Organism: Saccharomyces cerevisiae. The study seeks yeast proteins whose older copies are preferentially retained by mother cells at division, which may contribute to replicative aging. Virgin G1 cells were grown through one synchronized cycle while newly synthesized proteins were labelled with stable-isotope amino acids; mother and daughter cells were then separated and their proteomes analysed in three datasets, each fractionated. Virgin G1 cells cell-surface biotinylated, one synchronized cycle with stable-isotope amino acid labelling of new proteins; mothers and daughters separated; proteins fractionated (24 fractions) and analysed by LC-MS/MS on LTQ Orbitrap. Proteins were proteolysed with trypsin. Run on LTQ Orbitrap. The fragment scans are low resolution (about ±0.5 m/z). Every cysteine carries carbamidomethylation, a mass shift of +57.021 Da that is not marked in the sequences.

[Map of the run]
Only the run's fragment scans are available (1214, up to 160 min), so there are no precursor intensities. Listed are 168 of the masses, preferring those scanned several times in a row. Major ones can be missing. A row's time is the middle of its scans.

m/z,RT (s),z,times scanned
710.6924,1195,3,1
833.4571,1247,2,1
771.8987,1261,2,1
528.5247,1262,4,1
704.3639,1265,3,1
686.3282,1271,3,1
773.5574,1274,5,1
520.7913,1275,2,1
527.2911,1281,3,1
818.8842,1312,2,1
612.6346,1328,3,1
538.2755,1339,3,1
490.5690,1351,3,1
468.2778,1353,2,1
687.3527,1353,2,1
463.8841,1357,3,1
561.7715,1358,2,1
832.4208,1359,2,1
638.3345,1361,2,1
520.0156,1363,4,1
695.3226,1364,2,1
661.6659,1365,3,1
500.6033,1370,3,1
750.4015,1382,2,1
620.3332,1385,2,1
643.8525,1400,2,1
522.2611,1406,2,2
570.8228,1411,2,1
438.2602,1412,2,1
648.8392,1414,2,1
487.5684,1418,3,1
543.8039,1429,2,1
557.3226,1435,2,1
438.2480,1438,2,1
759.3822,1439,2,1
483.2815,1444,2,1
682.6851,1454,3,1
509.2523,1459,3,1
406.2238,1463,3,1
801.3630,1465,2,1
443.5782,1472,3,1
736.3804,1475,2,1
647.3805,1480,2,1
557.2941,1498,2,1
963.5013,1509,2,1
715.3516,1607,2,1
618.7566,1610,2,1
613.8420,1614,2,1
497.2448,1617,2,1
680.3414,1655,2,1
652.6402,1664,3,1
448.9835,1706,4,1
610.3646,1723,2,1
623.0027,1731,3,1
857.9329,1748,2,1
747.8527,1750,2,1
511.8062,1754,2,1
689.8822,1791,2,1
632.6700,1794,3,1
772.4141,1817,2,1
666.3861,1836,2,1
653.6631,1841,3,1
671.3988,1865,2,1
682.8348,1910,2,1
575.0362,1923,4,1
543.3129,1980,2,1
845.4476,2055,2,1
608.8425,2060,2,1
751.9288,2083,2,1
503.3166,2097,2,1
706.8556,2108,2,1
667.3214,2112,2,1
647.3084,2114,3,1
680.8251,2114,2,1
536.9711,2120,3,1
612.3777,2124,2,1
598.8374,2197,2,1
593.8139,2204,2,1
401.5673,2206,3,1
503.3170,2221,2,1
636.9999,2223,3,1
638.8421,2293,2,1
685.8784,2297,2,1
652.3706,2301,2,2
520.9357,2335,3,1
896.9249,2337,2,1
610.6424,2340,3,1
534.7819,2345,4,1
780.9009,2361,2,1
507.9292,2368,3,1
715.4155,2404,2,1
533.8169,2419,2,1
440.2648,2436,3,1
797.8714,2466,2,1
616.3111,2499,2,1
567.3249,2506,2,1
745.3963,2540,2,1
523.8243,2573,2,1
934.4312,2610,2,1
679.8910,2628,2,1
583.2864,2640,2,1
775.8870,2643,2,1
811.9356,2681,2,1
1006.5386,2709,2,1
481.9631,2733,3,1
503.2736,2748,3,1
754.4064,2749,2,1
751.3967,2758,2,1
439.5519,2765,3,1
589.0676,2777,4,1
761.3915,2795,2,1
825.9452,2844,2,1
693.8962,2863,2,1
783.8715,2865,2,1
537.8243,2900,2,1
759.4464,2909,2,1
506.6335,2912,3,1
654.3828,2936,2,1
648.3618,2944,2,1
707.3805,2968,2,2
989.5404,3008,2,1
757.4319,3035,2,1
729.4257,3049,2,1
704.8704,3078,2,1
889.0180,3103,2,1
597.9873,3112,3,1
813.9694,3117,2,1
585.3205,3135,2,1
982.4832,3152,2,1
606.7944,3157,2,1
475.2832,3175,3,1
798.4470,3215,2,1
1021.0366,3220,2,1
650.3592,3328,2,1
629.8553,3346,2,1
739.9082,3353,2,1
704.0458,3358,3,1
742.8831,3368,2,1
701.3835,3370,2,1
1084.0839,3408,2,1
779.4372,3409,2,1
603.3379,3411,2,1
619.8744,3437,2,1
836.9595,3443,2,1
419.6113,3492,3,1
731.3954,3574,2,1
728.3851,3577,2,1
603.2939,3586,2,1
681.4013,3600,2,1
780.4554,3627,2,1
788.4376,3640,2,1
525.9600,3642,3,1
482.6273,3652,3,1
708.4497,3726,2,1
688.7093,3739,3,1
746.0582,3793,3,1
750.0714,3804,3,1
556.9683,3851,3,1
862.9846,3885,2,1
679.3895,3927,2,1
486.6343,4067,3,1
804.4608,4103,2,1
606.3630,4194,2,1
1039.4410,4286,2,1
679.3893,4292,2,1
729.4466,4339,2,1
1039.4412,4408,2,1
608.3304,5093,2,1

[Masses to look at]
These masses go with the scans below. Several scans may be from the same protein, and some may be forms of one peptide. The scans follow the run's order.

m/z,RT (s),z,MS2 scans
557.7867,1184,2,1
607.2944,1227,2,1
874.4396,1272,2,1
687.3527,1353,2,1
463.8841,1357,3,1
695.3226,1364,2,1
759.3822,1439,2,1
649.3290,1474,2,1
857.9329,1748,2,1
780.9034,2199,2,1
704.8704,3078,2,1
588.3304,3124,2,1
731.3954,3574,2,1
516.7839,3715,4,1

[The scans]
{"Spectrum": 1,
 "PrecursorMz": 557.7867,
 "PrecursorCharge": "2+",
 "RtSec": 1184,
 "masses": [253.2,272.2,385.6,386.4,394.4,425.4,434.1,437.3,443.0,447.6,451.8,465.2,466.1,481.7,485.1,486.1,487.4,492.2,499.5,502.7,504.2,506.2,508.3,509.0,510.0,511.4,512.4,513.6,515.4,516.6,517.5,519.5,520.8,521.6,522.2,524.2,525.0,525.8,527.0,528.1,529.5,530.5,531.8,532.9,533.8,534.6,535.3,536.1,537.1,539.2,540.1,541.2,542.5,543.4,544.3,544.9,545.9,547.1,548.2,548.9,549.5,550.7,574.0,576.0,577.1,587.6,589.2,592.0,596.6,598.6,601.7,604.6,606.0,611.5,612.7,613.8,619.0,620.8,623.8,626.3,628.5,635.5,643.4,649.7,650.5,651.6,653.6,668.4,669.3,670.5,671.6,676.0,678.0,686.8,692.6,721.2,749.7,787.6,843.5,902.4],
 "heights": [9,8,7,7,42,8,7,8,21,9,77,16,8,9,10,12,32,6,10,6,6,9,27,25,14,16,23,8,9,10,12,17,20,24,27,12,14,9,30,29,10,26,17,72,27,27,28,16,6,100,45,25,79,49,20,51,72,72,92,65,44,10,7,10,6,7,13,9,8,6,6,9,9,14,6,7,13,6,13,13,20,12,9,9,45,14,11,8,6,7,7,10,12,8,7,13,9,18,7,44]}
Peptide: VIDHYTNPR
Probability correct: 99%
Source protein: Iron sulfur cluster assembly protein 2, mitochondrial (ISU2, Q12056)
Labelled peaks: 272.2: y2+; 394.4: y6++; 451.8: y7++; 487.4: y4+; 548.9: precursor-H2O++; 628.5: b5+; 650.5: y5+; 651.6: y5+ 13C; 787.6: y6+; 843.5: b7+; 902.4: y7+

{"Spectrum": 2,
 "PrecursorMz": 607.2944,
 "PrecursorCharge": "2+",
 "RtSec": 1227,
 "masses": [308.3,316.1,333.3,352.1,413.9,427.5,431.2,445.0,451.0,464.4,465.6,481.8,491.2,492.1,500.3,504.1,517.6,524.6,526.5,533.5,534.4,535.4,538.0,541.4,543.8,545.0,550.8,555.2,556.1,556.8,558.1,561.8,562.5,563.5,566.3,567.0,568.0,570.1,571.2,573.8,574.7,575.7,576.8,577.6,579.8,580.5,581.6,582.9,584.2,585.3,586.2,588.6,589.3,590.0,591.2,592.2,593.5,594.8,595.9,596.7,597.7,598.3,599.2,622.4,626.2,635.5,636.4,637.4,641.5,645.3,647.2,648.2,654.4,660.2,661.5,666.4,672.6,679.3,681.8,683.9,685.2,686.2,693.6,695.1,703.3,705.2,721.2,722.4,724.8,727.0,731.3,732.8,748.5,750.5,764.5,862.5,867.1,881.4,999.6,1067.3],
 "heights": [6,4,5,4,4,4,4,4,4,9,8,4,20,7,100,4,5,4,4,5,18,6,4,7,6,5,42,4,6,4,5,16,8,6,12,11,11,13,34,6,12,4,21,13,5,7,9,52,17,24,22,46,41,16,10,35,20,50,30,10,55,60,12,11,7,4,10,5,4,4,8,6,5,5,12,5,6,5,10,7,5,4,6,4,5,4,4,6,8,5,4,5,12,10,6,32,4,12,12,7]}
Peptide: ITHNFHMGEK
Probability correct: 98%
Source protein: Putative mitochondrial cysteine synthase (MCY1, P53206)
Labelled peaks: 333.3: y3+; 352.1: b3+; 464.4: y4+; 500.3: y8++; 534.4: b9++; 550.8: y9++; 598.3: precursor-H2O++; 748.5: y6+; 750.5: b6+; 862.5: y7+; 881.4: b7+; 999.6: y8+

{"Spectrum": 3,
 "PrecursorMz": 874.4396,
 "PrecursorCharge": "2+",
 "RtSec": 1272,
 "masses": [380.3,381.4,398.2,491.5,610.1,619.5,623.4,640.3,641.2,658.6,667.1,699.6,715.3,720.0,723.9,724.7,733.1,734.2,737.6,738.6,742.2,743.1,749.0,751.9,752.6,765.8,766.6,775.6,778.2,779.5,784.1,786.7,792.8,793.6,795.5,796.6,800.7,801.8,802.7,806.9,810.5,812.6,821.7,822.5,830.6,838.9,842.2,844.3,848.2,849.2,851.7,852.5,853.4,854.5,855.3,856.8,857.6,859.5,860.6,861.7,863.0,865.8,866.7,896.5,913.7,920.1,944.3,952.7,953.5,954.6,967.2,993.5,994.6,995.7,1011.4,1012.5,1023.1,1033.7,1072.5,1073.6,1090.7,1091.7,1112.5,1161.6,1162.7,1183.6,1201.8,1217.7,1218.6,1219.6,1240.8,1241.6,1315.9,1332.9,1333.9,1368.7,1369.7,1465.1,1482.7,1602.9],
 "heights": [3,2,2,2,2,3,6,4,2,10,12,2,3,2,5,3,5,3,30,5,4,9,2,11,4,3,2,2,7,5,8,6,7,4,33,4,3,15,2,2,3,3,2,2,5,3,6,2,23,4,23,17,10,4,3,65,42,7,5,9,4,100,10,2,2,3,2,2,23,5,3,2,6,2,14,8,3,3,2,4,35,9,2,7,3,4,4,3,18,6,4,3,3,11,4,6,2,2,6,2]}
Peptide: ASSGINGAHTDTQQNLK[Label:13C(6)]
Probability correct: 99%
Source protein: Fumarate reductase 2 (OSM1, P21375)
Labelled peaks: 380.3: y3+; 491.5: y4-NH3+; 619.5: y5-NH3+; 640.3: b8-H2O+; 658.6: b8+; 667.1: y12++; 737.6: y6+; 738.6: y6+ 13C; 743.1: y14-H2O++; 751.9: y14++; 795.5: b9+; 796.6: b9+ 13C; 865.8: precursor-H2O++; 896.5: b10+; 953.5: y8+; 954.6: y8+ 13C; 993.5: b11-H2O+; 994.6: b11-NH3+; 995.7: b11-NH3+ 13C; 1011.4: b11+; 1012.5: b11+ 13C; 1072.5: y9-H2O+; 1073.6: y9-NH3+; 1090.7: y9+; 1091.7: y9+ 13C; 1112.5: b12+; 1161.6: y10+; 1162.7: y10+ 13C; 1201.8: y11-NH3+; 1218.6: y11+; 1219.6: y11+ 13C; 1240.8: b13+; 1332.9: y12+; 1333.9: y12+ 13C; 1368.7: b14+; 1369.7: b14+ 13C; 1482.7: b15+

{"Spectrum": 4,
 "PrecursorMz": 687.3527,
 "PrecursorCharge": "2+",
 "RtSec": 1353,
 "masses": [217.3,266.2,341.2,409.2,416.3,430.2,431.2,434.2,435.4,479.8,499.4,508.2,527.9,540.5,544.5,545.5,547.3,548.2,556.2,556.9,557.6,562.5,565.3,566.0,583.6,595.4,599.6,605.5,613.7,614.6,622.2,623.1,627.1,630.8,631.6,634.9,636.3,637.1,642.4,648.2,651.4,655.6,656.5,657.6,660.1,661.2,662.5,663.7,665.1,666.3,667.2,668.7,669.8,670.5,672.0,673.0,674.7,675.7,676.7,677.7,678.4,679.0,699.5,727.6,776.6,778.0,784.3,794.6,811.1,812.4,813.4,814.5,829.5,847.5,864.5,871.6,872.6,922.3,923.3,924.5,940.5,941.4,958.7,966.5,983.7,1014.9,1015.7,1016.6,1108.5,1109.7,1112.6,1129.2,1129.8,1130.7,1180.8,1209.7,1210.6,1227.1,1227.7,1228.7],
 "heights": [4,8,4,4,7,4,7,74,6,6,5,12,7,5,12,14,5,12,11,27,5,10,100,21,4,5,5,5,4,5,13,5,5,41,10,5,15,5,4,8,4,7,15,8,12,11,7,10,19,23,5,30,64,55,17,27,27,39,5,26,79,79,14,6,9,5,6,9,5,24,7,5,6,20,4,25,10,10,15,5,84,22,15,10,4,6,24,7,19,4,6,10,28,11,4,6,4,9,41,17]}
Peptide: IMNGSGDHQPALK[Label:13C(6)]
Probability correct: 99%
Source protein: Mitochondrial dicarboxylate transporter (DIC1, Q06143)
Labelled peaks: 217.3: a2+; 266.2: y2+; 341.2: b3-H2O+; 416.3: b4+; 434.2: y4+; 435.4: y4+ 13C; 479.8: y9++; 508.2: y10++; 544.5: y5-H2O+; 562.5: y5+; 565.3: y11++; 630.8: y12++; 678.4: precursor-H2O++; 699.5: y6+; 812.4: b8+; 813.4: b8+ 13C; 871.6: y8+; 872.6: y8+ 13C; 940.5: b9+; 941.4: b9+ 13C; 958.7: y9+; 1015.7: y10+; 1016.6: y10+ 13C; 1108.5: b11+; 1109.7: b11+ 13C; 1112.6: y11-NH3+

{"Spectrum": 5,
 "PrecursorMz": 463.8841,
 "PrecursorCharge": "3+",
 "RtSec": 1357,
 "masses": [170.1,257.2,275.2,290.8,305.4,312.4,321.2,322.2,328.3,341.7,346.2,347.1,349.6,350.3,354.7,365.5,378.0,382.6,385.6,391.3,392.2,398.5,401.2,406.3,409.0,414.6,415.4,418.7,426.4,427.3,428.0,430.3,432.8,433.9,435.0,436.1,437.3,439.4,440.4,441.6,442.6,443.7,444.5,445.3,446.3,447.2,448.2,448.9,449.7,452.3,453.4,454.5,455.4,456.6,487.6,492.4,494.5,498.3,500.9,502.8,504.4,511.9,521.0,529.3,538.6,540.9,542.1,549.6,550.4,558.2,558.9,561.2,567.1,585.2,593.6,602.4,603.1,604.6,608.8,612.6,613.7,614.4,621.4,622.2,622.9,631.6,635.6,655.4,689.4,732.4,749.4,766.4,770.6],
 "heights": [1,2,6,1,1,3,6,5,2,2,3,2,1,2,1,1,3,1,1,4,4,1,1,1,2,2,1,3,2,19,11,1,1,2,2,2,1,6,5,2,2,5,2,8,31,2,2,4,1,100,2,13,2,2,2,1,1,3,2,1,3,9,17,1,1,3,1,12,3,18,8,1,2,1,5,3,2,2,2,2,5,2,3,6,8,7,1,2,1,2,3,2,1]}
Peptide: WYHFDHNDKK
Probability correct: 99%
Source protein: Proteasome subunit beta type-6 (PRE7, P23724)
Labelled peaks: 275.2: y2+; 321.2: y5++; 452.3: y7++; 511.9: y8-H2O++; 521.0: y8++; 549.6: b8-H2O++ or b8-NH3++; 558.2: b8++; 602.4: y9++; 622.2: b9++; 749.4: b5+

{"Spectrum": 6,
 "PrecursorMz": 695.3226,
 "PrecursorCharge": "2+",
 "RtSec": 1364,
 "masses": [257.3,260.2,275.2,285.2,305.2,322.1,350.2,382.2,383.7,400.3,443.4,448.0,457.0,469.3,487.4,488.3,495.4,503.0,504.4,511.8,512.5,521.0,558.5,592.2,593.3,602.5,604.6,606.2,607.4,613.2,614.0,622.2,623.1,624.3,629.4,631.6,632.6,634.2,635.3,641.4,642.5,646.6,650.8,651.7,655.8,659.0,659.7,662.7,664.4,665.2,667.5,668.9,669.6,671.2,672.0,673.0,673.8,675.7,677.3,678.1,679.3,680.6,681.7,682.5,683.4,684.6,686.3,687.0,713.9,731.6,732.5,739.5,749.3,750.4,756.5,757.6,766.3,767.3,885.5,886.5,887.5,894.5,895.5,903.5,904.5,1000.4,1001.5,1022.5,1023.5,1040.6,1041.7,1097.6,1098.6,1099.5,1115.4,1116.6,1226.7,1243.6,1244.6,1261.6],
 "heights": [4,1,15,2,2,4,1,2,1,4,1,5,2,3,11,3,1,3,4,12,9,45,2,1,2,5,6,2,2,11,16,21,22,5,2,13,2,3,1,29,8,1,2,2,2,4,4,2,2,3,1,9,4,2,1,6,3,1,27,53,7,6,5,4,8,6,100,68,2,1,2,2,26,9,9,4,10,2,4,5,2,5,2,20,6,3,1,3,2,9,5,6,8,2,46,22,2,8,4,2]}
Same neutral mass as scan 5, in a different charge state and at about the same time. Recurring here: scan 5's b5+, b9++, y2+, y8++ and y9++.
Peptide: WYHFDHNDKK
Probability correct: 99%
Source protein: Proteasome subunit beta type-6 (PRE7, P23724)
Labelled peaks: 257.3: y2-H2O+; 275.2: y2+; 322.1: a2+; 469.3: b3-H2O+; 487.4: b3+ or y4-NH3+; 504.4: y4+; 511.8: y8-H2O++; 521.0: y8++; 602.5: y9++; 606.2: a4+; 622.2: b9++; 624.3: y5-NH3+; 634.2: b4+; 635.3: b4+ 13C; 641.4: y5+; 642.5: y5+ 13C; 686.3: precursor-H2O++; 749.3: b5+; 750.4: b5+ 13C; 756.5: y6+; 757.6: y6+ 13C; 885.5: y7-H2O+; 903.5: y7+; 904.5: y7+ 13C; 1000.4: b7+; 1001.5: b7+ 13C; 1022.5: y8-H2O+; 1040.6: y8+; 1041.7: y8+ 13C; 1097.6: b8-H2O+; 1115.4: b8+; 1116.6: b8+ 13C; 1243.6: b9+; 1244.6: b9+ 13C

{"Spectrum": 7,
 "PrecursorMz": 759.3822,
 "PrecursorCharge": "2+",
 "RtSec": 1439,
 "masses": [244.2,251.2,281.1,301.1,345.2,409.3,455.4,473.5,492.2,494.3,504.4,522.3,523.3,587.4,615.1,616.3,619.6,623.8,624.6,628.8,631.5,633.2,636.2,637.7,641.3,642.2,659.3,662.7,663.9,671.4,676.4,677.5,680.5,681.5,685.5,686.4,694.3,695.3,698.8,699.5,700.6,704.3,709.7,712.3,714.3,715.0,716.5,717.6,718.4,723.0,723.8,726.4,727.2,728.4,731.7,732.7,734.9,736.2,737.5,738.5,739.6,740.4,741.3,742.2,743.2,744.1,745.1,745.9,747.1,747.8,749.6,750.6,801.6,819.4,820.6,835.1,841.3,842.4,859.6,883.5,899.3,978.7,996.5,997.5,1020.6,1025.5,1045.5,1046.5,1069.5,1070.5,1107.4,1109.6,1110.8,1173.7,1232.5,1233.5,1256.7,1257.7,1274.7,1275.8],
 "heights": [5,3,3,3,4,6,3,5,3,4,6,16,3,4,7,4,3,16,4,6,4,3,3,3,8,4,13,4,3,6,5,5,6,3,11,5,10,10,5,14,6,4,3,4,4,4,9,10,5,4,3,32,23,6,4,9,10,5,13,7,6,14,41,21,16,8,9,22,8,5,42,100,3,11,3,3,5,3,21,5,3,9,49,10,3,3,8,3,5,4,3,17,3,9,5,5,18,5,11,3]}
Peptide: ASIHLHCPEGATPK
Probability correct: 99%
Source protein: Lon protease homolog, mitochondrial (PIM1, P36775)
Labelled peaks: 345.2: y3+; 409.3: b4+; 455.4: y5-H2O+; 473.5: y5+; 494.3: a5+; 504.4: b5-H2O+; 522.3: b5+; 523.3: b5+ 13C; 623.8: y11++; 659.3: b6+; 699.5: y7+; 700.6: y7+ 13C; 750.6: precursor-H2O++; 819.4: b7+; 820.6: b7+ 13C; 841.3: y8-H2O+; 859.6: y8+; 996.5: y9+; 997.5: y9+ 13C; 1045.5: b9+; 1046.5: b9+ 13C; 1109.6: y10+; 1110.8: y10+ 13C; 1173.7: b11+; 1256.7: b12-H2O+; 1257.7: b12-H2O+ 13C; 1274.7: b12+; 1275.8: b12+ 13C

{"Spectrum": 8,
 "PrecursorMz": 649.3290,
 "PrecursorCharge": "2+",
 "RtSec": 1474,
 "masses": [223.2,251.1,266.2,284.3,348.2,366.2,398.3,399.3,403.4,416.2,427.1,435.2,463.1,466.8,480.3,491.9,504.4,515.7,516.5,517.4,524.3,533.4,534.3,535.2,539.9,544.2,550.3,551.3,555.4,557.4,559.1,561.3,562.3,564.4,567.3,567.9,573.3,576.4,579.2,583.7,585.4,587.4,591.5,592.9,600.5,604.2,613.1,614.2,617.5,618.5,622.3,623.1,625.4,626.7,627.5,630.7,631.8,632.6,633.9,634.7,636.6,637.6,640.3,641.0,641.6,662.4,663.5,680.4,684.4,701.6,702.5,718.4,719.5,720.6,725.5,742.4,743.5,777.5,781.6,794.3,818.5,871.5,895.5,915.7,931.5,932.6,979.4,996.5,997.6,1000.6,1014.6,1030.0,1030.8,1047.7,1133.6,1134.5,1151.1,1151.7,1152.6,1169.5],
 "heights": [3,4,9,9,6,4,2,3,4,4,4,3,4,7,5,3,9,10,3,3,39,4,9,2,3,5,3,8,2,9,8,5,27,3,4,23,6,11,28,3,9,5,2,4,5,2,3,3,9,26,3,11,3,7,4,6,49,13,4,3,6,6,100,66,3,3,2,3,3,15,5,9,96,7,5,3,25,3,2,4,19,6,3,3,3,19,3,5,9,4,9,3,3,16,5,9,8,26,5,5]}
Peptide: YSDNVTNTLHK[Label:13C(6)]
Probability correct: 98%
Source protein: Chitin synthase 3 (CHS3, P29465)
Labelled peaks: 223.2: a2+; 251.1: b2+; 348.2: b3-H2O+; 366.2: b3+; 403.4: y3+; 480.3: b4+; 504.4: y4+; 524.3: y9++; 551.3: a5+; 559.1: y10-H2O++; 561.3: b5-H2O+; 562.3: b5-NH3+; 567.9: y10++; 579.2: b5+; 600.5: y5-H2O+; 618.5: y5+; 640.3: precursor-H2O++; 662.4: b6-H2O+; 680.4: b6+; 701.6: y6-H2O+; 719.5: y6+; 720.6: y6+ 13C; 794.3: b7+; 818.5: y7+; 895.5: b8+; 932.6: y8+; 1047.7: y9+; 1134.5: y10+

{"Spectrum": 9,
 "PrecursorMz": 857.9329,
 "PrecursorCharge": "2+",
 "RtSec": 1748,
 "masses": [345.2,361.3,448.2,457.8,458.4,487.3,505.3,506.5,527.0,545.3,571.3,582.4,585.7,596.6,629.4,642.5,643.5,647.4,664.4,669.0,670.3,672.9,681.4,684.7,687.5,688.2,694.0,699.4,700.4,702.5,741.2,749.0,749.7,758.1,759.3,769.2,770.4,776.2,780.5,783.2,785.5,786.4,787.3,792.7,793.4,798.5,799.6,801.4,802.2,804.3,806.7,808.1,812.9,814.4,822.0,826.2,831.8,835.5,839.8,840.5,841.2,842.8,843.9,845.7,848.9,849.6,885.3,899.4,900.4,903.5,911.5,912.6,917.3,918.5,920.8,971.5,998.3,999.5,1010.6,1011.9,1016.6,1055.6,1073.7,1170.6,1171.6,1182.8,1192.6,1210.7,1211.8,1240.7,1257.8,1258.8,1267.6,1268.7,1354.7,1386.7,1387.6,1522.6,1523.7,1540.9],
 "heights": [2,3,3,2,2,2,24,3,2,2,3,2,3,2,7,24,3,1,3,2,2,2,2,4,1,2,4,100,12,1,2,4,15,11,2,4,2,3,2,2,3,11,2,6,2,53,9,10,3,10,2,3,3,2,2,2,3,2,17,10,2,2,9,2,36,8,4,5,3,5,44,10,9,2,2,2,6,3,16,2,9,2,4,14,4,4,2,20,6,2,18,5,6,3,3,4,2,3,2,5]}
Peptide: ISQESCVIVGHGSSVR
Probability correct: 99%
Source protein: Phosphoglycerate mutase 3 (GPM3, Q12326)
Labelled peaks: 361.3: y3+; 448.2: y4+; 505.3: y5+; 506.5: y5+ 13C; 629.4: y12++; 642.5: y6+; 643.5: y6+ 13C; 681.4: y7-H2O+; 694.0: y13++; 699.4: y7+; 700.4: y7+ 13C; 758.1: y14++; 786.4: b7-H2O+; 798.5: y8+; 799.6: y8+ 13C; 801.4: y15++; 804.3: b7+; 848.9: precursor-H2O++; 899.4: b8-H2O+; 911.5: y9+; 912.6: y9+ 13C; 917.3: b8+; 918.5: b8+ 13C; 1010.6: y10+; 1016.6: b9+; 1073.7: b10+; 1170.6: y11+; 1171.6: y11+ 13C; 1192.6: b11-H2O+; 1210.7: b11+; 1211.8: b11+ 13C; 1240.7: y12-NH3+; 1257.8: y12+; 1258.8: y12+ 13C; 1267.6: b12+; 1268.7: b12+ 13C; 1354.7: b13+; 1386.7: y13+; 1387.6: y13+ 13C; 1540.9: b15+

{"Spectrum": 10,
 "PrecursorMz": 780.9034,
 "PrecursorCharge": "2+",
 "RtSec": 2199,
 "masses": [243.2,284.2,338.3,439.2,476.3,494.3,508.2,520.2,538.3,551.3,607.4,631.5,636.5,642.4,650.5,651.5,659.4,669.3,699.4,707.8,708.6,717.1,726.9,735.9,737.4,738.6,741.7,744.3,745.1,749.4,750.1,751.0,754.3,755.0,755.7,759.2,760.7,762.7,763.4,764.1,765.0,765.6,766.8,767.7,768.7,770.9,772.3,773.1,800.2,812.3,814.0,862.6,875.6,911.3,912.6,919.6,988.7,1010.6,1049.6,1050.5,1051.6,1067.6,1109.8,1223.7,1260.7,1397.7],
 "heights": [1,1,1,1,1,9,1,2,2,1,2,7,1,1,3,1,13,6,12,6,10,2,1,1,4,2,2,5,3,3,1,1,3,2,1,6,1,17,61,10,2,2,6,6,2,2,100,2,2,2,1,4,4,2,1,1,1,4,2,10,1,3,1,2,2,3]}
Peptide: QDGGTNLMLHPLHK
Probability correct: 99%
Source protein: Oxaloacetate tautomerase FMP41, mitochondrial (FMP41, P53889)
Labelled peaks: 494.3: y4+; 631.5: y5+; 650.5: y12-H2O++; 659.4: y12++; 669.3: b7-NH3+; 717.1: y13++; 744.3: y6+; 772.3: precursor-H2O++; 800.2: b8-NH3+; 875.6: y7+; 1049.6: b10-H2O+; 1050.5: b10-NH3+; 1051.6: b10-NH3+ 13C; 1067.6: b10+; 1397.7: b13-NH3+

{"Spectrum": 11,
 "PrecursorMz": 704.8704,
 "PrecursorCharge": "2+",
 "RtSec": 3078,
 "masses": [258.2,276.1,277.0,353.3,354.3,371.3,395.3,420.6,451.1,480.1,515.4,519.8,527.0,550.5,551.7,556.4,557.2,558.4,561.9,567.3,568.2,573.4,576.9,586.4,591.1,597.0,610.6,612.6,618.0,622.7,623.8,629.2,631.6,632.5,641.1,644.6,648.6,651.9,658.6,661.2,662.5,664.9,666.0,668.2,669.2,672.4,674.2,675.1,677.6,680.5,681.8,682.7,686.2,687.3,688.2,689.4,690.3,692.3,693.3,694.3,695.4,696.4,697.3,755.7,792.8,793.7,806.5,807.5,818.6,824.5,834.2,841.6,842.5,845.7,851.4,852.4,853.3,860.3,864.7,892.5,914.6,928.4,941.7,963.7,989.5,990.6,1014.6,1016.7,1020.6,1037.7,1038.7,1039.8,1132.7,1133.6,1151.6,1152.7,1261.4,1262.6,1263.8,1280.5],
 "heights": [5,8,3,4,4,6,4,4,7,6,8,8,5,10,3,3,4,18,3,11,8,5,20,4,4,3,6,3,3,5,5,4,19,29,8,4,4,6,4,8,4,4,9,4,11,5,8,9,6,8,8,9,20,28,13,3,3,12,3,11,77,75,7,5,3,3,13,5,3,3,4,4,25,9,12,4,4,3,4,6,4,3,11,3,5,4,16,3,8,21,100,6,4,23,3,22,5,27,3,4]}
Peptide: AGQNPVFHYLEK[Label:13C(6)]
Probability correct: 99%
Source protein: Ingression protein 1 (INN1, P53901)
Labelled peaks: 353.3: b4-H2O+; 371.3: b4+; 395.3: y3+; 558.4: y4+; 567.3: b6+; 576.9: y9++; 695.4: y5+; 824.5: y6-H2O+; 842.5: y6+; 851.4: b8+; 852.4: b8+ 13C; 941.7: y7+; 1014.6: b9+; 1020.6: y8-H2O+; 1038.7: y8+; 1039.8: y8+ 13C; 1152.7: y9+

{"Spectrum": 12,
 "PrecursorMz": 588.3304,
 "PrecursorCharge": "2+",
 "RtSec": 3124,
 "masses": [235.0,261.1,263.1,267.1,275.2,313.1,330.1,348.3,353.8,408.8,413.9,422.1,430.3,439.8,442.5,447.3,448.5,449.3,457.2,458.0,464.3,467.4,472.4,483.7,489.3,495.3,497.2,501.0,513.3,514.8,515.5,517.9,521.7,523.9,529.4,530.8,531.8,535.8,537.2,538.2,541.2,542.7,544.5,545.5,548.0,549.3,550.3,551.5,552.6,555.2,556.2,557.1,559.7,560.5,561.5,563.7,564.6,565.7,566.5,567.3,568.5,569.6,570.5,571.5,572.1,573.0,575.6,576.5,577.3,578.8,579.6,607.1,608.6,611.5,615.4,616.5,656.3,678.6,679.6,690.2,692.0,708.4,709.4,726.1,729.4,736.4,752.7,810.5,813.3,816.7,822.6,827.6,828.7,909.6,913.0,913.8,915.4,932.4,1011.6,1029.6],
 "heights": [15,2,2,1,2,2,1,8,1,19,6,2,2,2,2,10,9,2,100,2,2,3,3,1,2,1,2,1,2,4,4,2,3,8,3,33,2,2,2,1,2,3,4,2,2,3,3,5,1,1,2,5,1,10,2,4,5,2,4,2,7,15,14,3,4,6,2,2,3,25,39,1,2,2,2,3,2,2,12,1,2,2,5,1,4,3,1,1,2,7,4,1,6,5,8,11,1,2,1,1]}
Peptide: DFPHLIVSNK[Label:13C(6)]
Probability correct: 90%
Lower-ranked matches: DFPHLVISNK[Label:13C(6)] 10%
Source protein: Translocation protein SEC62 (SEC62, P21825)
Labelled peaks (first sequence): 235.0: a2+; 263.1: b2+; 408.8: y7++; 457.2: y8++; 497.2: b4+; 530.8: y9++; 566.5: y5+; 567.3: y5+ 13C; 579.6: precursor-H2O++; 679.6: y6+; 816.7: y7+; 822.6: b7+; 909.6: b8+; 913.8: y8+

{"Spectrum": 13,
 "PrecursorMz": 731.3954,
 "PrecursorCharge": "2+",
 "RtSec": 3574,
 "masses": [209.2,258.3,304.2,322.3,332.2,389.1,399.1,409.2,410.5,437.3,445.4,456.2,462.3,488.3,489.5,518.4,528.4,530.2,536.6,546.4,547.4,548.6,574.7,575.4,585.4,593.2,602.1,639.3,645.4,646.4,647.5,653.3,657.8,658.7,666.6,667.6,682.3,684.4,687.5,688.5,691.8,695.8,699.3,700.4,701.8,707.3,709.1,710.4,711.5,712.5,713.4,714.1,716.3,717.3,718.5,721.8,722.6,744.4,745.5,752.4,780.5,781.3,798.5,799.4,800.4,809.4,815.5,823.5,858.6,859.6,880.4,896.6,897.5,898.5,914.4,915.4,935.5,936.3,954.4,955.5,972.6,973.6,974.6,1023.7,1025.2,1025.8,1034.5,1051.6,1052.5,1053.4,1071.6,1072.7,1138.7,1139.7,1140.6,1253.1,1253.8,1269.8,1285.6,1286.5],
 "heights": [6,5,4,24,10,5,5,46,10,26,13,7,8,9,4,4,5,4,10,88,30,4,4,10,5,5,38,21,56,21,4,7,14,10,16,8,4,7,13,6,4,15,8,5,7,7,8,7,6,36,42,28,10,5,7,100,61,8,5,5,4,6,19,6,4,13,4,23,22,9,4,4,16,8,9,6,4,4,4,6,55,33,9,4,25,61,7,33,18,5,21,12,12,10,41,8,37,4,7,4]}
Peptide: AHIDPLGISFGSNK[Label:13C(6)]
Probability correct: 99%
Source protein: 2-oxoglutarate dehydrogenase, mitochondrial (KGD1, P20967)
Labelled peaks: 209.2: b2+; 304.2: b3-H2O+; 322.3: b3+; 409.2: a4+ or b8++; 437.3: b4+; 645.4: y6+; 646.4: y6+ 13C; 695.8: y13++; 798.5: y8-NH3+; 799.4: y8-NH3+ 13C; 815.5: y8+; 1025.8: y10+; 1051.6: b10+; 1052.5: b10+ 13C; 1140.6: y11+; 1253.8: y12+

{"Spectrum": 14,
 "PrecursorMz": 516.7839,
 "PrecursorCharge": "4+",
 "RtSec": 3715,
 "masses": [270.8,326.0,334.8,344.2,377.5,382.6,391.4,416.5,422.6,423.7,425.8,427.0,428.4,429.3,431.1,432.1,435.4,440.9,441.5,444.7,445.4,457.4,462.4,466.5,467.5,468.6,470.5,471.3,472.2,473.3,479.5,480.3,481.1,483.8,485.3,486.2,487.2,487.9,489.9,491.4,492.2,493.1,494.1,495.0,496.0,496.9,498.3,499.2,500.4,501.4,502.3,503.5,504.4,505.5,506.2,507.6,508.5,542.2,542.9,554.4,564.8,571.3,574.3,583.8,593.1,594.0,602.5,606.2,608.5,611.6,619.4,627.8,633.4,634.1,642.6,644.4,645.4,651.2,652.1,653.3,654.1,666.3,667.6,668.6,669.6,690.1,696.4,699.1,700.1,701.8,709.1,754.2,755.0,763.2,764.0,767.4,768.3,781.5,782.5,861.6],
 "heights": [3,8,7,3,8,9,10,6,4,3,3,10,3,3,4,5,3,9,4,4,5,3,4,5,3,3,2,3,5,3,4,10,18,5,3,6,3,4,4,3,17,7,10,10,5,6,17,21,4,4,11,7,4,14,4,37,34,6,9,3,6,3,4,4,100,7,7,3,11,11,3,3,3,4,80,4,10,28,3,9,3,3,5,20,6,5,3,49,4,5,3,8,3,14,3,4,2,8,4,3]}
Peptide: IKNPSQIVTTLDHDIQNK
Probability correct: 99%
Source protein: Homoaconitase, mitochondrial (LYS4, P49367)
Labelled peaks: 391.4: b7++; 440.9: b8++; 502.3: y4+; 593.1: y10++; 608.5: y16+++; 642.6: y11++; 651.2: y17+++ or b6-NH3+; 699.1: y12++; 763.2: y13++; 781.5: b7+; 782.5: b7+ 13C

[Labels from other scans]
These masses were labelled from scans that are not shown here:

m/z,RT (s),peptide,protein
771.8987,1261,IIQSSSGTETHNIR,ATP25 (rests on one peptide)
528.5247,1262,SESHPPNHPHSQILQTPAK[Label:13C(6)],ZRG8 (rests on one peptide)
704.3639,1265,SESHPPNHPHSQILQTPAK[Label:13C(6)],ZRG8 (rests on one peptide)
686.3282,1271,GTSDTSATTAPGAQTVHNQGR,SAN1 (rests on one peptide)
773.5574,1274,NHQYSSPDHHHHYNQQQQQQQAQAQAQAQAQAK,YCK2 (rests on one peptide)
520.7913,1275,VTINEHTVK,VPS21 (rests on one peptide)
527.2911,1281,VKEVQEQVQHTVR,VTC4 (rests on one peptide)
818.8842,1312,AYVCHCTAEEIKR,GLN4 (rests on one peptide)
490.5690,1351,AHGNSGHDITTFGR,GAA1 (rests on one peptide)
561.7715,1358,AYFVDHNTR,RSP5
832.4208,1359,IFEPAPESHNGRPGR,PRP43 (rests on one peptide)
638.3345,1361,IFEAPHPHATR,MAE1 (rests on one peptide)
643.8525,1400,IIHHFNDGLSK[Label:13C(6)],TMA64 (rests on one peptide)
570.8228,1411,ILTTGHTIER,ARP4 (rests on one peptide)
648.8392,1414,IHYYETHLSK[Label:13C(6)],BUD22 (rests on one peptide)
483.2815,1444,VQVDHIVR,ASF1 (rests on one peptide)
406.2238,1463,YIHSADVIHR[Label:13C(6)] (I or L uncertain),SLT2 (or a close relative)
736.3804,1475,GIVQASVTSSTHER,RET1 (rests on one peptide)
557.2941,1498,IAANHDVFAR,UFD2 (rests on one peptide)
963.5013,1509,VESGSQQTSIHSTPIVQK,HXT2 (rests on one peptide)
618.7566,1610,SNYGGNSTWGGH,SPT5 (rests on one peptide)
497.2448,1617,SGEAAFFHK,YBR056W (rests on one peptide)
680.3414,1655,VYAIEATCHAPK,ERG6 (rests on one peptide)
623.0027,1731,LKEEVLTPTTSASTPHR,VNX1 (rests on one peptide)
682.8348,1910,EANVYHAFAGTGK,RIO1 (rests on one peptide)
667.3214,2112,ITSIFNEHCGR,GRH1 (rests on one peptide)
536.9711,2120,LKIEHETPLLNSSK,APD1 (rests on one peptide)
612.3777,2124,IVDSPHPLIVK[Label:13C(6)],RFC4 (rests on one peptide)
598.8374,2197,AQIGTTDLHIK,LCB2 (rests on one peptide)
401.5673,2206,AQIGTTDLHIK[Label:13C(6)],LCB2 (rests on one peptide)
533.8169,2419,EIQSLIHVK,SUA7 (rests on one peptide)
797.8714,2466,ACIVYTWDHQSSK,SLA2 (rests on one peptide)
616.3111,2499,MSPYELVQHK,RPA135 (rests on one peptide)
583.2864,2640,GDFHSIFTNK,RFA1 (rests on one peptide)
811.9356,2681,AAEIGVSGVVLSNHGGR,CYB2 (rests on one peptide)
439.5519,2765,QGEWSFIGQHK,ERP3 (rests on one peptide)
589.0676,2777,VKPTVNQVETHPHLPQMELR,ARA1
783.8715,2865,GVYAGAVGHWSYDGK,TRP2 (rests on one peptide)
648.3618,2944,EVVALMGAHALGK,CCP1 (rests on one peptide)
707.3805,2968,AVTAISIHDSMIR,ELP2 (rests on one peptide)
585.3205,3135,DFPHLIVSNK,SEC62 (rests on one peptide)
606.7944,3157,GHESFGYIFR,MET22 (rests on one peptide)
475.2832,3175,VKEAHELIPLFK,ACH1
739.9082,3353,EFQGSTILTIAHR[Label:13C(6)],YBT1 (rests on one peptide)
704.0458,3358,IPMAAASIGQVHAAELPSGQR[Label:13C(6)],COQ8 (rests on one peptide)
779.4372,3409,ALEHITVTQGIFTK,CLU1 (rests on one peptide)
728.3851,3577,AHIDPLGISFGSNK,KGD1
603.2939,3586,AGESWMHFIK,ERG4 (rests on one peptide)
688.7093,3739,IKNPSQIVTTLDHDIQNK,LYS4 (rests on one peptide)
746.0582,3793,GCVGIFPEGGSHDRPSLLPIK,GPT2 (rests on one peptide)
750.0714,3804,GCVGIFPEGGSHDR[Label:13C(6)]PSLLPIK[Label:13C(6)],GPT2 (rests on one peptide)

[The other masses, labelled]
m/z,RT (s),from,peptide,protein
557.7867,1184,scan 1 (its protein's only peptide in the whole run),VIDHYTNPR,ISU2 (rests on one peptide)
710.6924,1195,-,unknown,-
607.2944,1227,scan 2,ITHNFHMGEK,MCY1
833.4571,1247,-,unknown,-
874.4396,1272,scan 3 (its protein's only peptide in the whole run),ASSGINGAHTDTQQNLK[Label:13C(6)],OSM1 (rests on one peptide)
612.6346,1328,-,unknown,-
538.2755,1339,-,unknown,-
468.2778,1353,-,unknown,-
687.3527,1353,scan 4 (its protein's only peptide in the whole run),IMNGSGDHQPALK[Label:13C(6)],DIC1 (rests on one peptide)
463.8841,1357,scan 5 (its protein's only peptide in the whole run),WYHFDHNDKK,PRE7 (rests on one peptide)
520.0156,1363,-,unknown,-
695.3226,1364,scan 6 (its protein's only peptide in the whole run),WYHFDHNDKK,PRE7 (rests on one peptide)
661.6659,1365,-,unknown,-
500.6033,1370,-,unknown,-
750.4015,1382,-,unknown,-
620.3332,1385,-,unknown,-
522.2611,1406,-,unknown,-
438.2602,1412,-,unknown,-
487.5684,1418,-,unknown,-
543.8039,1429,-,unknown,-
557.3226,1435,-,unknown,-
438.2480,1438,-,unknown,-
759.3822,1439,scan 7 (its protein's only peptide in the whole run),ASIHLHCPEGATPK,PIM1 (rests on one peptide)
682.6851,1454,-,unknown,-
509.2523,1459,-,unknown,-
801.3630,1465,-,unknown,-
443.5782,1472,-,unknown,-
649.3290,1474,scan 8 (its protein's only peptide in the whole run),YSDNVTNTLHK[Label:13C(6)],CHS3 (rests on one peptide)
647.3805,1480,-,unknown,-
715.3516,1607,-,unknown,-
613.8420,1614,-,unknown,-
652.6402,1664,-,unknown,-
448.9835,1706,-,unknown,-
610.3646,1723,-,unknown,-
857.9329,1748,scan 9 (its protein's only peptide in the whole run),ISQESCVIVGHGSSVR,GPM3 (rests on one peptide)
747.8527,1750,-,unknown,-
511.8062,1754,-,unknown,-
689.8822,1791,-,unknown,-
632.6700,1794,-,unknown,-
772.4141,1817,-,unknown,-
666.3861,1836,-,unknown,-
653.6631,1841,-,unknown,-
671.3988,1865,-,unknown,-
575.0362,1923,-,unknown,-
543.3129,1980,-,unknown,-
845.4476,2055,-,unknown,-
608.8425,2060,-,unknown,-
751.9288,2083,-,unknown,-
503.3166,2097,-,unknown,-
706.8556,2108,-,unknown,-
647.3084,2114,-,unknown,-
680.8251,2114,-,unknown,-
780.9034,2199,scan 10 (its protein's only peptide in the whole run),QDGGTNLMLHPLHK,FMP41 (rests on one peptide)
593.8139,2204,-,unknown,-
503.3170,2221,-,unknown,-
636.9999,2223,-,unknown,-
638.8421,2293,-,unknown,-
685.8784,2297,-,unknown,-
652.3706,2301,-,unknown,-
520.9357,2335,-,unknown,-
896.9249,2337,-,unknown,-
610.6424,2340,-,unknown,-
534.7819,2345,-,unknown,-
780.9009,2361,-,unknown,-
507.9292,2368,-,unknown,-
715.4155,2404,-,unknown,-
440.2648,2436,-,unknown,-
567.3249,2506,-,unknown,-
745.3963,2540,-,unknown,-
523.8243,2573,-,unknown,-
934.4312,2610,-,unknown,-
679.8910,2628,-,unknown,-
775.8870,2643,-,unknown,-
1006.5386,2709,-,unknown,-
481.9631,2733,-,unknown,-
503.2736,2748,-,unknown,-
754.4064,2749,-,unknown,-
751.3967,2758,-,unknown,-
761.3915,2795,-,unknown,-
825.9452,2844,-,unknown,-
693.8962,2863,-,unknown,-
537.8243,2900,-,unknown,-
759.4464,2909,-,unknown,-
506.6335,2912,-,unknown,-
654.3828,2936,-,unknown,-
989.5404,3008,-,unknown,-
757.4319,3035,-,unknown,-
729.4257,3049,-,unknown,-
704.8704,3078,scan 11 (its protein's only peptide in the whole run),AGQNPVFHYLEK[Label:13C(6)],INN1 (rests on one peptide)
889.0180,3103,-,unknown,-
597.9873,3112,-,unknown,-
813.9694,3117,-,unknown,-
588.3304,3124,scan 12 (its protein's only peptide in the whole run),DFPHLIVSNK[Label:13C(6)],SEC62 (rests on one peptide)
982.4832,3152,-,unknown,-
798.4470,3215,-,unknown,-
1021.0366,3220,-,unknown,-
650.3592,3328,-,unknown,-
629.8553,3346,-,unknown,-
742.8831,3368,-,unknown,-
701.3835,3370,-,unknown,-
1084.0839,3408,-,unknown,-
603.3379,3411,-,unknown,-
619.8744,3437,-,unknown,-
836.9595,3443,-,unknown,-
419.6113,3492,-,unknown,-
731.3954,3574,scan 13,AHIDPLGISFGSNK[Label:13C(6)],KGD1
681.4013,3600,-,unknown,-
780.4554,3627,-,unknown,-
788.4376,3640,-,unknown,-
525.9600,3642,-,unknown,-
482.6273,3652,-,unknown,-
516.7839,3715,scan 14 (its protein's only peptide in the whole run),IKNPSQIVTTLDHDIQNK,LYS4 (rests on one peptide)
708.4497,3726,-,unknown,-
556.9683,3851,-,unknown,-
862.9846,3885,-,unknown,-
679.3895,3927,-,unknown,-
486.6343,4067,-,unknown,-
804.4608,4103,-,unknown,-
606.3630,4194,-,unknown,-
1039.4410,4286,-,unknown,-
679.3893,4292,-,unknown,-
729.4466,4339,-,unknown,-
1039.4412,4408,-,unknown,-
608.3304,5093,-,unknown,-